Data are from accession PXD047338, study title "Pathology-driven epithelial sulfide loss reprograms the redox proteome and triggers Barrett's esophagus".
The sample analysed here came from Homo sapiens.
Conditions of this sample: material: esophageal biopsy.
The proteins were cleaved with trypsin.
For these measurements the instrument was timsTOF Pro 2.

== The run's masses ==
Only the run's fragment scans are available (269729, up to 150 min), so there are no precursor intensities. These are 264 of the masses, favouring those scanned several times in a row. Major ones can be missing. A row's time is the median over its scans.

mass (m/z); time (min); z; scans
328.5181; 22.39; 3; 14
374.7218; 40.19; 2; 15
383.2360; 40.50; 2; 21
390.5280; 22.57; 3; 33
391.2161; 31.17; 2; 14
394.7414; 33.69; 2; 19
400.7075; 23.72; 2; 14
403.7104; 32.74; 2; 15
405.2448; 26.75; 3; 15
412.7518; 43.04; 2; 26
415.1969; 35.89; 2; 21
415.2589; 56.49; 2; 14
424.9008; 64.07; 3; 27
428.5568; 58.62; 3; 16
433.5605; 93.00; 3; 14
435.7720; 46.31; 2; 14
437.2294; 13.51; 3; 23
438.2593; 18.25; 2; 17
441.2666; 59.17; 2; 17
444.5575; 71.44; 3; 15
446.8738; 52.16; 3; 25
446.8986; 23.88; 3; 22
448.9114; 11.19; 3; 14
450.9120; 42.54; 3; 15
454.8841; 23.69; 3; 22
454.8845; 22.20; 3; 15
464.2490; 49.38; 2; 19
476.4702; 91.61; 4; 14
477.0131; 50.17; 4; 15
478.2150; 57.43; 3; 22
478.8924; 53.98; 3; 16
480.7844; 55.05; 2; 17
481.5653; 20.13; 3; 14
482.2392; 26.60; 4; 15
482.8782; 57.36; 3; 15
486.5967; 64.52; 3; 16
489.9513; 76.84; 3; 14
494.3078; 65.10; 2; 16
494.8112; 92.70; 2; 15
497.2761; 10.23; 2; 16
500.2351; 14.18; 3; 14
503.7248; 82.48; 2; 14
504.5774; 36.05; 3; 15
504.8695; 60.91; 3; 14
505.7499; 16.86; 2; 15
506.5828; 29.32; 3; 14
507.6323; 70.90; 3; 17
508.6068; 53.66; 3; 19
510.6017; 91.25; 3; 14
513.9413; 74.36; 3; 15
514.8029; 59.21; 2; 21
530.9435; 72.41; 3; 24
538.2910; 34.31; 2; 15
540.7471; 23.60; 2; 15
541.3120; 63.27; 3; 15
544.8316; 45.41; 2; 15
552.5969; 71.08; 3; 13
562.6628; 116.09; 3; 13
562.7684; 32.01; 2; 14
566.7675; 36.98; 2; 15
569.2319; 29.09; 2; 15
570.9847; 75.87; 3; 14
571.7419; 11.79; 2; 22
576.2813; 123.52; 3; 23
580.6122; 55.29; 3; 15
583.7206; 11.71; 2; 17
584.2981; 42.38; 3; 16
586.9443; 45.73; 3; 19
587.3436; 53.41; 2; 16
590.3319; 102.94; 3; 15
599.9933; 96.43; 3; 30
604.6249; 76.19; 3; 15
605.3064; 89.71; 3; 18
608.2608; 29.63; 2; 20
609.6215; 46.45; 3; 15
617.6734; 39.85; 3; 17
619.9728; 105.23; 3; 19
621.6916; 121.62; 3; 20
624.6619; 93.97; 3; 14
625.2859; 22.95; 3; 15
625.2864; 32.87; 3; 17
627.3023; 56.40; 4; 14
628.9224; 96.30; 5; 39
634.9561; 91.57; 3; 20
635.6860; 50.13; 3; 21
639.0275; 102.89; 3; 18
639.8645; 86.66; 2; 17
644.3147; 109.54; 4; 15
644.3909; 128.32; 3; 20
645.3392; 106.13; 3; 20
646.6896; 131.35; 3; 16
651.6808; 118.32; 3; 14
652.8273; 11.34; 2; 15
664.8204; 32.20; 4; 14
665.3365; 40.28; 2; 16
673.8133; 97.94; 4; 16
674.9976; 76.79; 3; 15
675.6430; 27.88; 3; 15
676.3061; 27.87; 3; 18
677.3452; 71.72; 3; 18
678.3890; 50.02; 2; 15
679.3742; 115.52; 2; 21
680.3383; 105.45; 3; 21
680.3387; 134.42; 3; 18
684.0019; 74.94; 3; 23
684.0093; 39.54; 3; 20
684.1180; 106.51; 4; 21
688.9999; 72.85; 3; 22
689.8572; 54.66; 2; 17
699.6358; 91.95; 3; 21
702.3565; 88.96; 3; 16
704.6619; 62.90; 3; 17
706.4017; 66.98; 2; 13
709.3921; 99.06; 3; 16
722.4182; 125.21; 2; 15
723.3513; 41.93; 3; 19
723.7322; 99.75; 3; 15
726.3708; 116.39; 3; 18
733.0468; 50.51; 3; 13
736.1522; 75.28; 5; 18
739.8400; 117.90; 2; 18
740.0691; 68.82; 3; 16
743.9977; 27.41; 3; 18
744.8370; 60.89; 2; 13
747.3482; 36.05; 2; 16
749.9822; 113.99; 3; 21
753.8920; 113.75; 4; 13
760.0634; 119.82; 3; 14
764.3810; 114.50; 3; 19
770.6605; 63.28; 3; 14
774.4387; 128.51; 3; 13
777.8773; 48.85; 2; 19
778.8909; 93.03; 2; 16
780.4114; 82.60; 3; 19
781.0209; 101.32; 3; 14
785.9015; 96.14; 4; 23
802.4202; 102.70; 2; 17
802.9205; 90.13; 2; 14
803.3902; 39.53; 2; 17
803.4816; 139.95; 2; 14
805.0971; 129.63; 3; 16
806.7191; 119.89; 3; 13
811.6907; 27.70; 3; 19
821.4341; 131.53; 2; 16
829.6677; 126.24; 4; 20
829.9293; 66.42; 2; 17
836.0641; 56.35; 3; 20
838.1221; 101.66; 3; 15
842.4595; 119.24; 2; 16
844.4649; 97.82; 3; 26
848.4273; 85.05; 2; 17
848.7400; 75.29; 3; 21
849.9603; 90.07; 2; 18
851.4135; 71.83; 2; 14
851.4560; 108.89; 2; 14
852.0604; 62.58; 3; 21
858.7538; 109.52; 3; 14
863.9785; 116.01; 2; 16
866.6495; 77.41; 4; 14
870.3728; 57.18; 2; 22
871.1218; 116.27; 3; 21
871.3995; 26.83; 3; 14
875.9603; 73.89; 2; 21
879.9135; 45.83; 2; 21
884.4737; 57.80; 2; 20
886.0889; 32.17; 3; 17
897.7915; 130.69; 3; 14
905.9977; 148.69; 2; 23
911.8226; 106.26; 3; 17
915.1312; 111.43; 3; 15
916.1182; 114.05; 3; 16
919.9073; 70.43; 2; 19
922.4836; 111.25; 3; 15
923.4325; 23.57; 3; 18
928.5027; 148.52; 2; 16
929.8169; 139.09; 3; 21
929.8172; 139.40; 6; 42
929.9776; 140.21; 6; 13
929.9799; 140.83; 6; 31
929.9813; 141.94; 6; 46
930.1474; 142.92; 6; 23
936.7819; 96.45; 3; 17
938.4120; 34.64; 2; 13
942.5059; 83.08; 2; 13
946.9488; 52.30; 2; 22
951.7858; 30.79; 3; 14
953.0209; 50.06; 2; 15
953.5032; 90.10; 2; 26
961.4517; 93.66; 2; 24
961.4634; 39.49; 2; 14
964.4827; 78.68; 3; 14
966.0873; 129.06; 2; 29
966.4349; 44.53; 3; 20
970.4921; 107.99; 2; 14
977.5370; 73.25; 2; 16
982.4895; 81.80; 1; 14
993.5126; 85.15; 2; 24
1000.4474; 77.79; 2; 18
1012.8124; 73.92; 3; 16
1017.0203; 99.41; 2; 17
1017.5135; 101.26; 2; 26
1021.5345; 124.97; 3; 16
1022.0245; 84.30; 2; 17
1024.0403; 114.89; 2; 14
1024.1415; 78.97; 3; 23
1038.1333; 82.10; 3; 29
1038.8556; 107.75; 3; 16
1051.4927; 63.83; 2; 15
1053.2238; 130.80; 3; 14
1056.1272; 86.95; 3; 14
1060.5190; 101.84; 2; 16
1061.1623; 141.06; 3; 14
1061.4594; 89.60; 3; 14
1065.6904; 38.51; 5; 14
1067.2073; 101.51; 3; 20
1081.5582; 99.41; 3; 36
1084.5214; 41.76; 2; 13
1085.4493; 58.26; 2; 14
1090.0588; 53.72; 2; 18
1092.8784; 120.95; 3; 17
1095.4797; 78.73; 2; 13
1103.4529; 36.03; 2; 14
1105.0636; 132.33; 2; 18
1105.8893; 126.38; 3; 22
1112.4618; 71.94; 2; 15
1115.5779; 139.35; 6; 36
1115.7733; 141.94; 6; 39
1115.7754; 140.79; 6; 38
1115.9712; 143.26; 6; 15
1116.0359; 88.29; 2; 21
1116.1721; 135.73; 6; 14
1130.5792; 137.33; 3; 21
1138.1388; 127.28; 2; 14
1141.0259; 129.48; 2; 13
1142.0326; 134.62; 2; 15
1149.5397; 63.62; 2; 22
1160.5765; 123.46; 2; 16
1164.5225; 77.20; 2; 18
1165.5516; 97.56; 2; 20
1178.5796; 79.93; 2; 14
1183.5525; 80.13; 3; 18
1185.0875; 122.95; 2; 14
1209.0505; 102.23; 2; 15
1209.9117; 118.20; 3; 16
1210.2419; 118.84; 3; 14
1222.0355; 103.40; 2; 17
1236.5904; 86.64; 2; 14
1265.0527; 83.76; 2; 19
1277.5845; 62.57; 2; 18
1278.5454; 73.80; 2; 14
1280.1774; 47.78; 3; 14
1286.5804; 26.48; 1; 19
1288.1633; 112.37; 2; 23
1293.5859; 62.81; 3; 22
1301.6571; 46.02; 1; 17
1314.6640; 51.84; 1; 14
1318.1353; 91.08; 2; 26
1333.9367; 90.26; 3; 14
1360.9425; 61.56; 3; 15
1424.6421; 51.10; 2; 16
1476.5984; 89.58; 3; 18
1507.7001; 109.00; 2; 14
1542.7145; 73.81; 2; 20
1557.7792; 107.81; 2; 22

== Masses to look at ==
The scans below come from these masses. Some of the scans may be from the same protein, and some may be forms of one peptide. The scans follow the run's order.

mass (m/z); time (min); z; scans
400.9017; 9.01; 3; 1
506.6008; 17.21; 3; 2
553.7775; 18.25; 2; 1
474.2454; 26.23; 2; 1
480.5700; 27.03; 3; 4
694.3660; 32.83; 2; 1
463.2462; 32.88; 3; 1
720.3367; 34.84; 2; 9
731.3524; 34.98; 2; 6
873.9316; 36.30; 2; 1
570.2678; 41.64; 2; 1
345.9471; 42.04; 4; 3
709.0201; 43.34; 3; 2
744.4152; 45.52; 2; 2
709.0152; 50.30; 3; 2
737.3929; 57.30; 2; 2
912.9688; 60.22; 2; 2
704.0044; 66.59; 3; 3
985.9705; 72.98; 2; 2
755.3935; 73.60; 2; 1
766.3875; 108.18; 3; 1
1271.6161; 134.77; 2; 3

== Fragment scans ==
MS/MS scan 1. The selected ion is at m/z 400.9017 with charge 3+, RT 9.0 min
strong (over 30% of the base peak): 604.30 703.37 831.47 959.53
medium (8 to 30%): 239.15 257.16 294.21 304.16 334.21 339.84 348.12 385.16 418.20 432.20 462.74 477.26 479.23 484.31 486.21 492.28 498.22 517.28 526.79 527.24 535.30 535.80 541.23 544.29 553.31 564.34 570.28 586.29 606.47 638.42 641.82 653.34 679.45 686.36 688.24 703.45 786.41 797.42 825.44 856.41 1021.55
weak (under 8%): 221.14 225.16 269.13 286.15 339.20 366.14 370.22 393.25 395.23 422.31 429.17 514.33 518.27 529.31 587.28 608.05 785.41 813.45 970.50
Candidate peptides:
- LKQKVSVNER	fairly high
Source protein: Haptoglobin (HP, P00738)
Ions assigned: {"b2-NH3": 225.16, "y2-H2O": 286.15, "y2": 304.16, "b6-NH3(2+)": 334.21, "precursor-NH3(3+)": 395.23, "y3": 418.20, "y4": 517.28, "y9-H2O(2+)": 535.30, "y9-NH3(2+)": 535.80, "y5-H2O": 586.29, "y5-NH3": 587.28, "y5": 604.30, "y6-NH3": 686.36, "y6": 703.37, "y7-H2O": 813.45, "y7": 831.47, "y8": 959.53}

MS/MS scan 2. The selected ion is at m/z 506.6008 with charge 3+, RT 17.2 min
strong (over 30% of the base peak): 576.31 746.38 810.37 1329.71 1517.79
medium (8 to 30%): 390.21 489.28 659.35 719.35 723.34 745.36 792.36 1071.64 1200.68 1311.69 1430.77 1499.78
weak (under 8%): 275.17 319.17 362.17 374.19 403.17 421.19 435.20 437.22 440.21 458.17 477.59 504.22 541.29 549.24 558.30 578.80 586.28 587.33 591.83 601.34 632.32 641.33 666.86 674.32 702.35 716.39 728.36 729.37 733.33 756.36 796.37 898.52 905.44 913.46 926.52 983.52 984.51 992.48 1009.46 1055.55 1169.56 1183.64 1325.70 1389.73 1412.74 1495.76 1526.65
Candidate peptides:
- STEEARKELQAAGK	high
Source protein: Glucose-6-phosphate isomerase (GPI, P06744)
Ions assigned: {"y3": 275.17, "y13(3+)": 477.59, "y11-H2O(2+)": 591.83, "b6": 674.32, "y7": 716.39, "b8-H2O": 913.46, "y10": 1071.64, "y11-NH3": 1183.64, "y11": 1200.68, "y12-H2O": 1311.69, "y12": 1329.71, "y13-H2O": 1412.74, "y13": 1430.77, "precursor": 1517.79}

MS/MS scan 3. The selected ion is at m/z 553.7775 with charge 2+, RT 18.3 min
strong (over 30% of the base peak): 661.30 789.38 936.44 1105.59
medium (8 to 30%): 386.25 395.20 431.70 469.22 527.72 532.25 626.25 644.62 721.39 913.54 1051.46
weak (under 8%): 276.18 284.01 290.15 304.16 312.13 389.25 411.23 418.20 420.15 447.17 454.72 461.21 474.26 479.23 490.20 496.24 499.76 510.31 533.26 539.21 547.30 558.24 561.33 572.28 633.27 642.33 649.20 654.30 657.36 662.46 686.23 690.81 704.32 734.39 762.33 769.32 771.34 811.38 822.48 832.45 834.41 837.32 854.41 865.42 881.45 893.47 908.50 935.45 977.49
Candidate peptides:
- GLFKENNER	medium
Source protein: Integrin alpha-2 (ITGA2, P17301), if the peptide is right
Ions assigned: {"y2": 304.16, "int LFK": 389.25, "y6(2+)": 395.20, "y4": 532.25, "y5": 661.30, "y6": 789.38, "y7": 936.44}

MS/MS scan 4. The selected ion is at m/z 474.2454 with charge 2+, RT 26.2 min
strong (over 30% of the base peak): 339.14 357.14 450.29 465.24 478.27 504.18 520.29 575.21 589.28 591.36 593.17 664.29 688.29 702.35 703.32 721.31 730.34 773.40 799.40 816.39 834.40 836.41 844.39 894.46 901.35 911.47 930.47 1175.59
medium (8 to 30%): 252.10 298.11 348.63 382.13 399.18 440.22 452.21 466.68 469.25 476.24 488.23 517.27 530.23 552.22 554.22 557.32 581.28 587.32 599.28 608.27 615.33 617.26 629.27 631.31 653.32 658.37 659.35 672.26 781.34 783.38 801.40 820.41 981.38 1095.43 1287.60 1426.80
Candidate peptides:
- ILGGHLDAK + an aluminium ion in place of three protons (+23.958 Da) (site open)	fairly high
Source protein: Haptoglobin (HP, P00738) (or a close relative)
Ions assigned: {"int GGH": 252.10, "y3": 357.14, "y4-H2O": 452.21, "precursor-H2O(2+)": 465.24, "b5": 478.27, "b6": 591.36, "y6": 664.29, "a7": 702.35, "y7-H2O": 703.32, "y7": 721.31, "b7": 730.34, "b8-H2O": 783.38, "b8": 801.40, "y8-H2O": 816.39, "y8": 834.40}

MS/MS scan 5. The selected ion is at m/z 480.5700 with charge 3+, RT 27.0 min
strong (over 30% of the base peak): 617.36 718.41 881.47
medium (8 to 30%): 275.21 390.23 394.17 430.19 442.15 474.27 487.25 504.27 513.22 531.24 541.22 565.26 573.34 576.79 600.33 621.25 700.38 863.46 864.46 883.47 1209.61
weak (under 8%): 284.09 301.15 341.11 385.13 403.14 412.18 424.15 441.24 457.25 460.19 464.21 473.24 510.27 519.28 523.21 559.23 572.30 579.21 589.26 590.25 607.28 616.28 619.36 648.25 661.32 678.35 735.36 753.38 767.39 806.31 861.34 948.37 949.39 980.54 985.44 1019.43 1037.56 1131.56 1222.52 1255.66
Candidate peptides:
- TEGDGVYTLNDKK	high
Source protein: Haptoglobin (HP, P00738) (or a close relative)
Ions assigned: {"y2": 275.21, "b4-H2O": 385.13, "y3": 390.23, "b4": 403.14, "y7(2+)": 441.24, "b5-H2O": 442.15, "y4-NH3": 487.25, "y4": 504.27, "y9(2+)": 519.28, "a6": 531.24, "b6-H2O": 541.22, "b6": 559.23, "y10(2+)": 576.79, "y5-NH3": 600.33, "y5": 617.36, "y12-NH3(2+)": 661.32, "y6": 718.41, "y7-H2O": 863.46, "y7": 881.47, "y8": 980.54, "y9": 1037.56, "y11": 1209.61}

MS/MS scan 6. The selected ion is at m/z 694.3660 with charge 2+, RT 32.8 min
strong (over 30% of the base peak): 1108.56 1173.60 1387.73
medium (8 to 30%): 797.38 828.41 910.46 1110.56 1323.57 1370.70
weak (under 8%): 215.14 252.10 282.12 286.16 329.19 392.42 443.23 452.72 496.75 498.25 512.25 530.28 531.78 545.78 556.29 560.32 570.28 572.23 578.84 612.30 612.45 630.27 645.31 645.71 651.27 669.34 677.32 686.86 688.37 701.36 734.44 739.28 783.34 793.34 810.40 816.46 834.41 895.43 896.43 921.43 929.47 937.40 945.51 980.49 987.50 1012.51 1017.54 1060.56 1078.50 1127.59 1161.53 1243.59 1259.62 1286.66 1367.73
Candidate peptides:
- TLNNEKQWINK	high
Source protein: Haptoglobin (HP, P00738)
Ions assigned: {"b3": 329.19, "b4": 443.23, "y8(2+)": 530.28, "y4": 560.32, "y5": 688.37, "b7-H2O": 810.40, "y6": 816.46, "b7": 828.41, "y7": 945.51, "b9-NH3": 1110.56, "b9": 1127.59, "y9": 1173.60, "y10": 1286.66, "precursor": 1387.73}

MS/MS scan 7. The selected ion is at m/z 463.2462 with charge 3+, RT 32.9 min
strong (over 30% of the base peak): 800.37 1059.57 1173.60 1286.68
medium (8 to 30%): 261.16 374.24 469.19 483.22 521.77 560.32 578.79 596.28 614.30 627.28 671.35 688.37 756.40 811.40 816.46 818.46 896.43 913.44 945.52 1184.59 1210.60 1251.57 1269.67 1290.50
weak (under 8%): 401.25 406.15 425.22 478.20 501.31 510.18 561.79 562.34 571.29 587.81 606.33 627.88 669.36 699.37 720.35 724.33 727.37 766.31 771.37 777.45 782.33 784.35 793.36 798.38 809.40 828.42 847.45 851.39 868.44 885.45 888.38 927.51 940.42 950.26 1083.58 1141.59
Same neutral mass as scan 6, in a different charge state and at about the same time. The peaks in common include scan 6's b7, y4, y5, y6, y7, y9 and y10.
Candidate peptides:
- TLNNEKQWINK	high
Source protein: Haptoglobin (HP, P00738)
Ions assigned: {"y2": 261.16, "y3": 374.24, "b4-H2O": 425.22, "y8-NH3(2+)": 521.77, "y4": 560.32, "y9-NH3(2+)": 578.79, "y5-NH3": 671.35, "y5": 688.37, "b7-NH3": 811.40, "y6": 816.46, "b7": 828.42, "y7-H2O": 927.51, "y7": 945.52, "y8": 1059.57, "y9": 1173.60, "y10-NH3": 1269.67, "y10": 1286.68}

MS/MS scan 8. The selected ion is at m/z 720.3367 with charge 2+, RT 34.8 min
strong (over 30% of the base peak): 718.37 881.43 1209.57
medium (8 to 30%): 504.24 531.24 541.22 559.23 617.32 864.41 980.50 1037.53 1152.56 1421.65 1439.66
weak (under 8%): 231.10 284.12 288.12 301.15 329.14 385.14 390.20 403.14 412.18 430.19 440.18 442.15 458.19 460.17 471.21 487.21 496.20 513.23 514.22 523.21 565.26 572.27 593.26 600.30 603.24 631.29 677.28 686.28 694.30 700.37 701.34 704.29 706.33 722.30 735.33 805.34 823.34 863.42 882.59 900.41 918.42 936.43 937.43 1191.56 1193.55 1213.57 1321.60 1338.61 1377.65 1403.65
Candidate peptides:
- TEGDGVYTLNNEK	high
Source protein: Haptoglobin (HP, P00738)
Ions assigned: {"b2": 231.10, "b3": 288.12, "int GDGV": 329.14, "y3": 390.20, "b4": 403.14, "b5-H2O": 442.15, "b5": 460.17, "y4-NH3": 487.21, "y4": 504.24, "a6": 531.24, "b6-H2O": 541.22, "b6": 559.23, "y5-NH3": 600.30, "y5": 617.32, "a7": 694.30, "y6-NH3": 701.34, "b7-H2O": 704.29, "y6": 718.37, "b7": 722.30, "b8-H2O": 805.34, "b8": 823.34, "y7-H2O": 863.42, "y7-NH3": 864.41, "y7": 881.43, "b9-H2O": 918.42, "b9": 936.43, "b9 13C": 937.43, "y8": 980.50, "y9": 1037.53, "y10": 1152.56, "y11-H2O": 1191.56, "y11": 1209.57, "y12": 1338.61, "precursor": 1439.66}

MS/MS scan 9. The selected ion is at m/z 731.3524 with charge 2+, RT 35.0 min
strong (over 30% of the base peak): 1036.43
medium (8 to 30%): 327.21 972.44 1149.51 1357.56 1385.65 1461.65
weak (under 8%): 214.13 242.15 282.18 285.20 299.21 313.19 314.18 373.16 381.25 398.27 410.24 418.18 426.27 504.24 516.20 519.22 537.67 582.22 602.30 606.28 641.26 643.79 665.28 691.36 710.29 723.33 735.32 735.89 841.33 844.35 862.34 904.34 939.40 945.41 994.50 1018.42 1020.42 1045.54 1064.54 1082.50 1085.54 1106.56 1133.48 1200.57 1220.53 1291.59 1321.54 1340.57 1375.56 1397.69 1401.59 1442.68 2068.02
Candidate peptides:
- VAAALPGM[+15.9949]ESTQDR	high
Source protein: Ras-related protein Rab-6A (RAB6A, P20340)
Ions assigned: {"b3": 242.15, "int ALP": 282.18, "b4": 313.19, "a5": 398.27, "b5": 426.27, "y5": 606.28, "y6": 735.32, "y8": 939.40, "y9-H2O": 1018.42, "y9": 1036.43, "y10": 1149.51, "y11": 1220.53, "y12": 1291.59}

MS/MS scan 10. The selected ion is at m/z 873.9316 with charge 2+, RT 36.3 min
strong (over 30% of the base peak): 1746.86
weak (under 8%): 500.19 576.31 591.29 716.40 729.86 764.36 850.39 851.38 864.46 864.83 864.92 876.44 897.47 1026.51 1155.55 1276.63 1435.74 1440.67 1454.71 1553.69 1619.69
Candidate peptides:
- GASTFKEEPQTVPEAR	low
Source protein: Transcription factor JunB (JUNB, P17275), if the peptide is right
Ions assigned: {"b8": 850.39, "precursor-H2O(2+)": 864.92, "y8": 897.47, "y9": 1026.51, "y10": 1155.55, "precursor": 1746.86}

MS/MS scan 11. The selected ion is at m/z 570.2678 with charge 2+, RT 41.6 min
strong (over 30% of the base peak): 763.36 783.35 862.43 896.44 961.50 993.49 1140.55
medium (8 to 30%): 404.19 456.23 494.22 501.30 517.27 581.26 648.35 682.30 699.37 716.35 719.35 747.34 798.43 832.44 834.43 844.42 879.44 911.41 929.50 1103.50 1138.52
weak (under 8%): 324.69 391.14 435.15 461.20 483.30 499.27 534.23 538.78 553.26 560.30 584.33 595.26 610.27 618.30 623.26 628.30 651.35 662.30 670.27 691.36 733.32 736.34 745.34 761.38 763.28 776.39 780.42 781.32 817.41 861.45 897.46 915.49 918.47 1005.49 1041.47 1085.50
Candidate peptides:
- VELQELNDR with an aluminium ion in place of three protons (+23.958 Da); the site is not settled	low
Source protein: Vimentin (VIM, P08670) (or a close relative), if the peptide is right
Ions assigned: {"y3": 404.19, "y4": 517.27, "a5": 595.26, "b5": 623.26, "y5": 670.27, "b6": 736.34, "y7": 911.41}

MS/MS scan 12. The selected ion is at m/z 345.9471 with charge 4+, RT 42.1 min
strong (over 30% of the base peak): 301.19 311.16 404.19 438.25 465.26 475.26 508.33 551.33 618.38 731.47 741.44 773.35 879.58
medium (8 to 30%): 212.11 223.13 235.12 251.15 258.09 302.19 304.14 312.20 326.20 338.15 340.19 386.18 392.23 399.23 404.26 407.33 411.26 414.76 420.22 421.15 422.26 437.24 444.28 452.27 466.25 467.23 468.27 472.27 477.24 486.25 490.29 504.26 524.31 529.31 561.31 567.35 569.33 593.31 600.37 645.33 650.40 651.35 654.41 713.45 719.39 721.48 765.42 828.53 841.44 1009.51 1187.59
Candidate peptides:
- KQM[+15.9949]VIDVLHPGK	high
Source protein: Small ribosomal subunit protein eS24 (RPS24, P62847)
Ions assigned: {"y3": 301.19, "b3": 404.19, "y4": 438.25, "b8(2+)": 472.27, "y5": 551.33, "y6": 650.40, "y7": 765.42}

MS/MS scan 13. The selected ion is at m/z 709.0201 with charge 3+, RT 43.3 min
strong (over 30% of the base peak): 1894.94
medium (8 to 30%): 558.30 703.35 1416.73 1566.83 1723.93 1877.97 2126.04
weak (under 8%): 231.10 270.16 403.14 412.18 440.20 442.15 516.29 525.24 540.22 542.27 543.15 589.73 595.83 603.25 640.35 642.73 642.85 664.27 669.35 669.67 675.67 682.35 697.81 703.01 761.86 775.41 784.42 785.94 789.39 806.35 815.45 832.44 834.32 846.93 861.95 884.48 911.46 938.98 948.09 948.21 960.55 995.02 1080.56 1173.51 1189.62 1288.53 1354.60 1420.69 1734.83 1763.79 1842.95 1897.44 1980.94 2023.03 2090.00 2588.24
Candidate peptides:
- TEGDGVYTLNDKKQW[+15.9949]INK	very low
Source protein: Haptoglobin (HP, P00738) (or a close relative), if the peptide is right
Ions assigned: {"b2": 231.10, "b4": 403.14, "b5-H2O": 442.15, "y4-H2O": 558.30, "y10-H2O(2+)": 642.85, "precursor-H2O(3+)": 703.01, "y14(2+)": 861.95, "y7": 960.55, "y9": 1189.62, "y16": 1894.94}

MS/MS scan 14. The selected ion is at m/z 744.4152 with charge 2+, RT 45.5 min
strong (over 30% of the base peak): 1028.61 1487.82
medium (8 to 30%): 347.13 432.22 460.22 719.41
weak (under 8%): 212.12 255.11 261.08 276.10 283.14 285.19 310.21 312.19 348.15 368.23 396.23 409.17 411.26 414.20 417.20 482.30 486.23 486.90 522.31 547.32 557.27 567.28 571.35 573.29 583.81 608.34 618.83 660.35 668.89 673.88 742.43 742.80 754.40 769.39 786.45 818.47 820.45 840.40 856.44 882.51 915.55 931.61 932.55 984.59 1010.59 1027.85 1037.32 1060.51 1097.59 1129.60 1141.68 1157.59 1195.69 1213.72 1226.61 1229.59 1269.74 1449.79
Candidate peptides:
- M[+15.9949]AGAIPLVTAGSQKK	high
Source protein: Quinone oxidoreductase PIG3 (TP53I3, Q53FA7)
Ions assigned: {"b3": 276.10, "b4-CH4SO": 283.14, "int PLV": 310.21, "b4": 347.13, "int PLVT": 411.26, "a5": 432.22, "b5": 460.22, "int PLVTA": 482.30, "y5": 547.32, "b6": 557.27, "y11(2+)": 571.35, "y7": 719.41, "y8": 818.47, "y10-H2O": 1010.59, "y10": 1028.61, "y11": 1141.68, "y12-NH3": 1195.69, "y13": 1269.74, "precursor": 1487.82}

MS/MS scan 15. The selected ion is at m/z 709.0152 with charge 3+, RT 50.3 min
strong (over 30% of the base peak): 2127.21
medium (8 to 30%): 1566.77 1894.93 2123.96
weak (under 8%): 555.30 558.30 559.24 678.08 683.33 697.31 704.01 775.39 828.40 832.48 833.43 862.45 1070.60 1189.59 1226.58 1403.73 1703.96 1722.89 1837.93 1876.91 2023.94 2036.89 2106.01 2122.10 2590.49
Relative to scan 8, the neutral mass is about 685.36 Da heavier. Recurring here: scan 8's b6. Moved by the same mass: that scan's y4 to 1189.59 (y9 here), y6 to 1403.73 (y11 here), y7 to 1566.77 (y12 here), y9 to 1722.89 (y14 here), y10 to 1837.93 (y15 here).
Candidate peptides:
- TEGDGVYTLNNEKQW[+15.9949]INK	medium
Source protein: Haptoglobin (HP, P00738), if the peptide is right
Ions assigned: {"y4-H2O": 558.30, "b6": 559.24, "y12-NH3(2+)": 775.39, "y6": 832.48, "y13(2+)": 833.43, "y9": 1189.59, "y11": 1403.73, "y12": 1566.77, "y14": 1722.89, "y15": 1837.93, "y16-H2O": 1876.91, "y16": 1894.93, "y17": 2023.94}

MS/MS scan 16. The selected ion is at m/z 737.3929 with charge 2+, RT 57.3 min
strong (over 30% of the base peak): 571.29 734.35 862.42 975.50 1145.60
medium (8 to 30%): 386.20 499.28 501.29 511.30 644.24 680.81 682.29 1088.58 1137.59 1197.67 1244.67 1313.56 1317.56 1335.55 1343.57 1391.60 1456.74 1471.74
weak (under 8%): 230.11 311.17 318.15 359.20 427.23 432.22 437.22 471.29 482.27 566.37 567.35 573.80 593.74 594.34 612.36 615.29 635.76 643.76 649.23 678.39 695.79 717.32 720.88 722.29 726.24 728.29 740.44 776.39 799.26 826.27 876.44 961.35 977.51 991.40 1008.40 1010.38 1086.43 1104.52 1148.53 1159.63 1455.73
Candidate peptides:
- TQVGLIQYANNPR	high
Source protein: Integrin alpha-2 (ITGA2, P17301)
Ions assigned: {"b2": 230.11, "b3-H2O": 311.17, "b4": 386.20, "a5": 471.29, "b5-NH3": 482.27, "b5": 499.28, "y5": 571.29, "b6": 612.36, "y6-NH3": 717.32, "y6": 734.35, "b7": 740.44, "y7": 862.42, "y8": 975.50, "b10": 1088.58, "y10": 1145.60, "y11": 1244.67}

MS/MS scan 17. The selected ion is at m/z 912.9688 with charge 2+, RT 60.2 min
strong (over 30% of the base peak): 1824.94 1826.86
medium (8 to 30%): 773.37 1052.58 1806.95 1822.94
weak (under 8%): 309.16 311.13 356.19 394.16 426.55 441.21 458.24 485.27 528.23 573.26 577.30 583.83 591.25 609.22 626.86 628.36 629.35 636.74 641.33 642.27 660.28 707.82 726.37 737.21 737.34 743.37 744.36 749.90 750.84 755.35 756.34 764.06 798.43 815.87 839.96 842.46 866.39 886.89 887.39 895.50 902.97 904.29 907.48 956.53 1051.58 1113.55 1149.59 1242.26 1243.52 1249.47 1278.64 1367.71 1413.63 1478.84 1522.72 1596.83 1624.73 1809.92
Candidate peptides:
- ETNLDSLPLVDTHSKR	high
Source protein: Vimentin (VIM, P08670)
Ions assigned: {"b5": 573.26, "y11(2+)": 626.86, "y5": 628.36, "b6-H2O": 642.27, "b6": 660.28, "y6": 743.37, "b7-H2O": 755.35, "b7-NH3": 756.34, "b7": 773.37, "y15-NH3(2+)": 839.96, "y7": 842.46, "y9": 1052.58, "y12": 1367.71, "b14": 1522.72, "precursor": 1824.94}

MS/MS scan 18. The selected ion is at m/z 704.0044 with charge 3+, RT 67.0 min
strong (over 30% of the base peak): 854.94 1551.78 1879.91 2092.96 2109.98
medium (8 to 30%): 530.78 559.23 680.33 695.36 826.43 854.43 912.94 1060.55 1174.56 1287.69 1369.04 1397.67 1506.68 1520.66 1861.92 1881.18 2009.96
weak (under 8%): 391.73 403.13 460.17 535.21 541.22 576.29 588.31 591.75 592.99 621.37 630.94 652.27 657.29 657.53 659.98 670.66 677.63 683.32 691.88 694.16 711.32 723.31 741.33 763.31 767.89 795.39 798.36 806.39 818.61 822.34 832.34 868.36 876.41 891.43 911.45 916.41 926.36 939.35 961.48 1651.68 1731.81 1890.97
Candidate peptides:
- TEGDGVYTLNNEKQWIN[+0.9840]K	very low
- TEGDGVYTLNN[+0.9840]EKQWINK	very low
- TEGDGVYTLNNEKQ[+0.9840]WINK	very low
Positional isomers that this scan does not fully resolve.
Source protein: Haptoglobin (HP, P00738), if the peptide is right
Ions assigned, taking the likeliest candidate: {"b5": 460.17, "y8(2+)": 530.78, "b6-H2O": 541.22, "b6": 559.23, "b13(2+)": 711.32, "y12-NH3(2+)": 767.89, "y14(2+)": 854.43, "y8": 1060.55, "y9": 1174.56, "y10": 1287.69, "y12": 1551.78, "y16-H2O": 1861.92, "y16": 1879.91}

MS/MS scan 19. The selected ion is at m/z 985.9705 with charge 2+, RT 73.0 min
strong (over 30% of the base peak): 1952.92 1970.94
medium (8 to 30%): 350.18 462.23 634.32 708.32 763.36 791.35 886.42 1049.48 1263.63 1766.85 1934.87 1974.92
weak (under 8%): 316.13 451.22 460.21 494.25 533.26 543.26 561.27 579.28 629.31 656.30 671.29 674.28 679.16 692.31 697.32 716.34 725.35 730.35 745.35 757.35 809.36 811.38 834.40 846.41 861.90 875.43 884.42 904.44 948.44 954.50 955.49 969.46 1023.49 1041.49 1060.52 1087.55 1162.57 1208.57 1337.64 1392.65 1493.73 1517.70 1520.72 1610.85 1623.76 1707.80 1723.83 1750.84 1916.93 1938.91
Candidate peptides:
- TFTTQETITNAETAKEW	high
Source protein: Glucose-6-phosphate isomerase (GPI, P06744)
Ions assigned: {"y2-H2O": 316.13, "b3": 350.18, "b4": 451.22, "y3": 462.23, "y4": 533.26, "b5-H2O": 561.27, "b5": 579.28, "y5": 634.32, "b6": 708.32, "y6-H2O": 745.35, "y6": 763.36, "b7-H2O": 791.35, "b7": 809.36, "y14(2+)": 811.38, "y7": 834.40, "y15(2+)": 861.90, "b16-NH3(2+)": 875.43, "b8-H2O": 904.44, "y8": 948.44, "b9": 1023.49, "y9": 1049.48, "y10": 1162.57, "b11": 1208.57, "y11": 1263.63, "b12": 1337.64, "y12": 1392.65, "y13": 1520.72, "b16": 1766.85, "precursor": 1970.94}

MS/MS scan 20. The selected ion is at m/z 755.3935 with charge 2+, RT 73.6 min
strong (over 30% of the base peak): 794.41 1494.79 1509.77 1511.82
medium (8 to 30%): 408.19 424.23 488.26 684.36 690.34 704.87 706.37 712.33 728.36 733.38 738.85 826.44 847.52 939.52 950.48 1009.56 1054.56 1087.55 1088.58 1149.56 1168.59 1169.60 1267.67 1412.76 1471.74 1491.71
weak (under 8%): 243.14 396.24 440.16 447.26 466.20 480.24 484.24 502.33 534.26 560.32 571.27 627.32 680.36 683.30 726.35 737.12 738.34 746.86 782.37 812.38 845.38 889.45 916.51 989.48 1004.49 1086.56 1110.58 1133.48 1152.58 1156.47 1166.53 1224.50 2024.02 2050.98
Candidate peptides:
- LEVGGDIQLTHVQT	fairly high
Source protein: Galectin-9B (LGALS9B, Q3B8N2) (or a close relative)
Ions assigned: {"b2": 243.14, "y4": 484.24, "b6": 571.27, "y6-H2O": 680.36, "b7": 684.36, "y13-NH3(2+)": 690.34, "b8-H2O": 794.41, "y7": 826.44, "y8": 939.52, "y9": 1054.56, "y11": 1168.59, "y12": 1267.67}

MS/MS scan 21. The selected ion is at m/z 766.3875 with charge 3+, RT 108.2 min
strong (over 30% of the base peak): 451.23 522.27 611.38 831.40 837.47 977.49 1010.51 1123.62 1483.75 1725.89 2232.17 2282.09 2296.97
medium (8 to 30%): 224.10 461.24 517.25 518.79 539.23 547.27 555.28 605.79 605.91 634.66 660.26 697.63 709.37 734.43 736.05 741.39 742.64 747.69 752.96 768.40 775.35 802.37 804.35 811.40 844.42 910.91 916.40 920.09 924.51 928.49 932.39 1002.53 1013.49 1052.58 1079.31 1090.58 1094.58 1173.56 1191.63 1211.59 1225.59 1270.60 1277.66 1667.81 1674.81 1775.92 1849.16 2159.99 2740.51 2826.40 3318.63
Candidate peptides:
- IRELVPESQAYM[+15.9949]DLLAFER selected as M+1	fairly high
Source protein: SWI/SNF-related matrix-associated actin-dependent regulator of chromatin subfamily D member 2 (SMARCD2, Q92925) (or a close relative)
Ions assigned: {"y3": 451.23, "int LAFE": 461.24, "y4": 522.27, "b5": 611.38, "b14(2+)": 831.40, "b7": 837.47, "b8": 924.51, "y8": 1010.51, "b9": 1052.58, "b10": 1123.62, "y9": 1173.56}

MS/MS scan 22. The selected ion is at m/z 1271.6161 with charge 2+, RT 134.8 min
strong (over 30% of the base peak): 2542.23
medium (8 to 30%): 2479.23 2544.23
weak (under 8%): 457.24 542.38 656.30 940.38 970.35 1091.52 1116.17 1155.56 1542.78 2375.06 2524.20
Candidate peptides:
- [-17.0265]-QM[+15.9949]LVNAFTEQILPHFSTEGPQR	low
Source protein: Quinone oxidoreductase PIG3 (TP53I3, Q53FA7), if the peptide is right
Ions assigned: {"b6": 656.30, "y10": 1155.56, "precursor": 2542.23}

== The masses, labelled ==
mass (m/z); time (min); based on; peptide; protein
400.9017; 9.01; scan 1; LKQKVSVNER; HP
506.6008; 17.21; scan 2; STEEARKELQAAGK; GPI
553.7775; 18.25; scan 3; GLFKENNER (uncertain); ITGA2, if the peptide is right
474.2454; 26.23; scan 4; ILGGHLDAK, carrying an aluminium ion in place of three protons (+23.958 Da) at an undetermined site; HP (or a close relative)
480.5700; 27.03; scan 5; TEGDGVYTLNDKK; HP (or a close relative)
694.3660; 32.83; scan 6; TLNNEKQWINK; HP
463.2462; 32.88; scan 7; TLNNEKQWINK; HP
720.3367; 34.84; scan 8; TEGDGVYTLNNEK; HP
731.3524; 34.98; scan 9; VAAALPGM[+15.9949]ESTQDR; RAB6A
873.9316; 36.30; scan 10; GASTFKEEPQTVPEAR (uncertain); JUNB, if the peptide is right
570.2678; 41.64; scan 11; VELQELNDR with an aluminium ion in place of three protons (+23.958 Da); the site is not settled (only a guess); VIM (or a close relative), if the peptide is right
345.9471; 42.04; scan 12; KQM[+15.9949]VIDVLHPGK; RPS24
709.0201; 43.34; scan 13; TEGDGVYTLNDKKQW[+15.9949]INK (only a guess); HP (or a close relative), if the peptide is right
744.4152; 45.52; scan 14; M[+15.9949]AGAIPLVTAGSQKK; TP53I3
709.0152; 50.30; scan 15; TEGDGVYTLNNEKQW[+15.9949]INK (uncertain); HP, if the peptide is right
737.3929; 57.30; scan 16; TQVGLIQYANNPR; ITGA2
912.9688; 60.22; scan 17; ETNLDSLPLVDTHSKR; VIM
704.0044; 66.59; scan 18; TEGDGVYTLNNEKQWIN[+0.9840]K (only a guess); HP, if the peptide is right
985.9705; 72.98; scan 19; TFTTQETITNAETAKEW; GPI
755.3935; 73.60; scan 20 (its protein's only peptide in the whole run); LEVGGDIQLTHVQT; LGALS9B (or a close relative) (rests on one peptide)
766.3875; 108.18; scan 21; IRELVPESQAYM[+15.9949]DLLAFER selected as M+1; SMARCD2 (or a close relative)
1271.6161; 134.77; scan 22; [-17.0265]-QM[+15.9949]LVNAFTEQILPHFSTEGPQR (uncertain); TP53I3, if the peptide is right

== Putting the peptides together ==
- Scans 1, 4, 5, 6, 7 and 8: 5 peptides of Haptoglobin (HP, P00738). These scans cover residues 60-72, 119-136, 162-170 and 252-261 of its 406 residues. 2 of the peptides could also come from a close relative. Scans 13, 15 and 18 may belong here too.
- Scans 2 and 19: 2 peptides of Glucose-6-phosphate isomerase (GPI, P06744). These scans cover residues 212-228 and 441-454 of its 558 residues.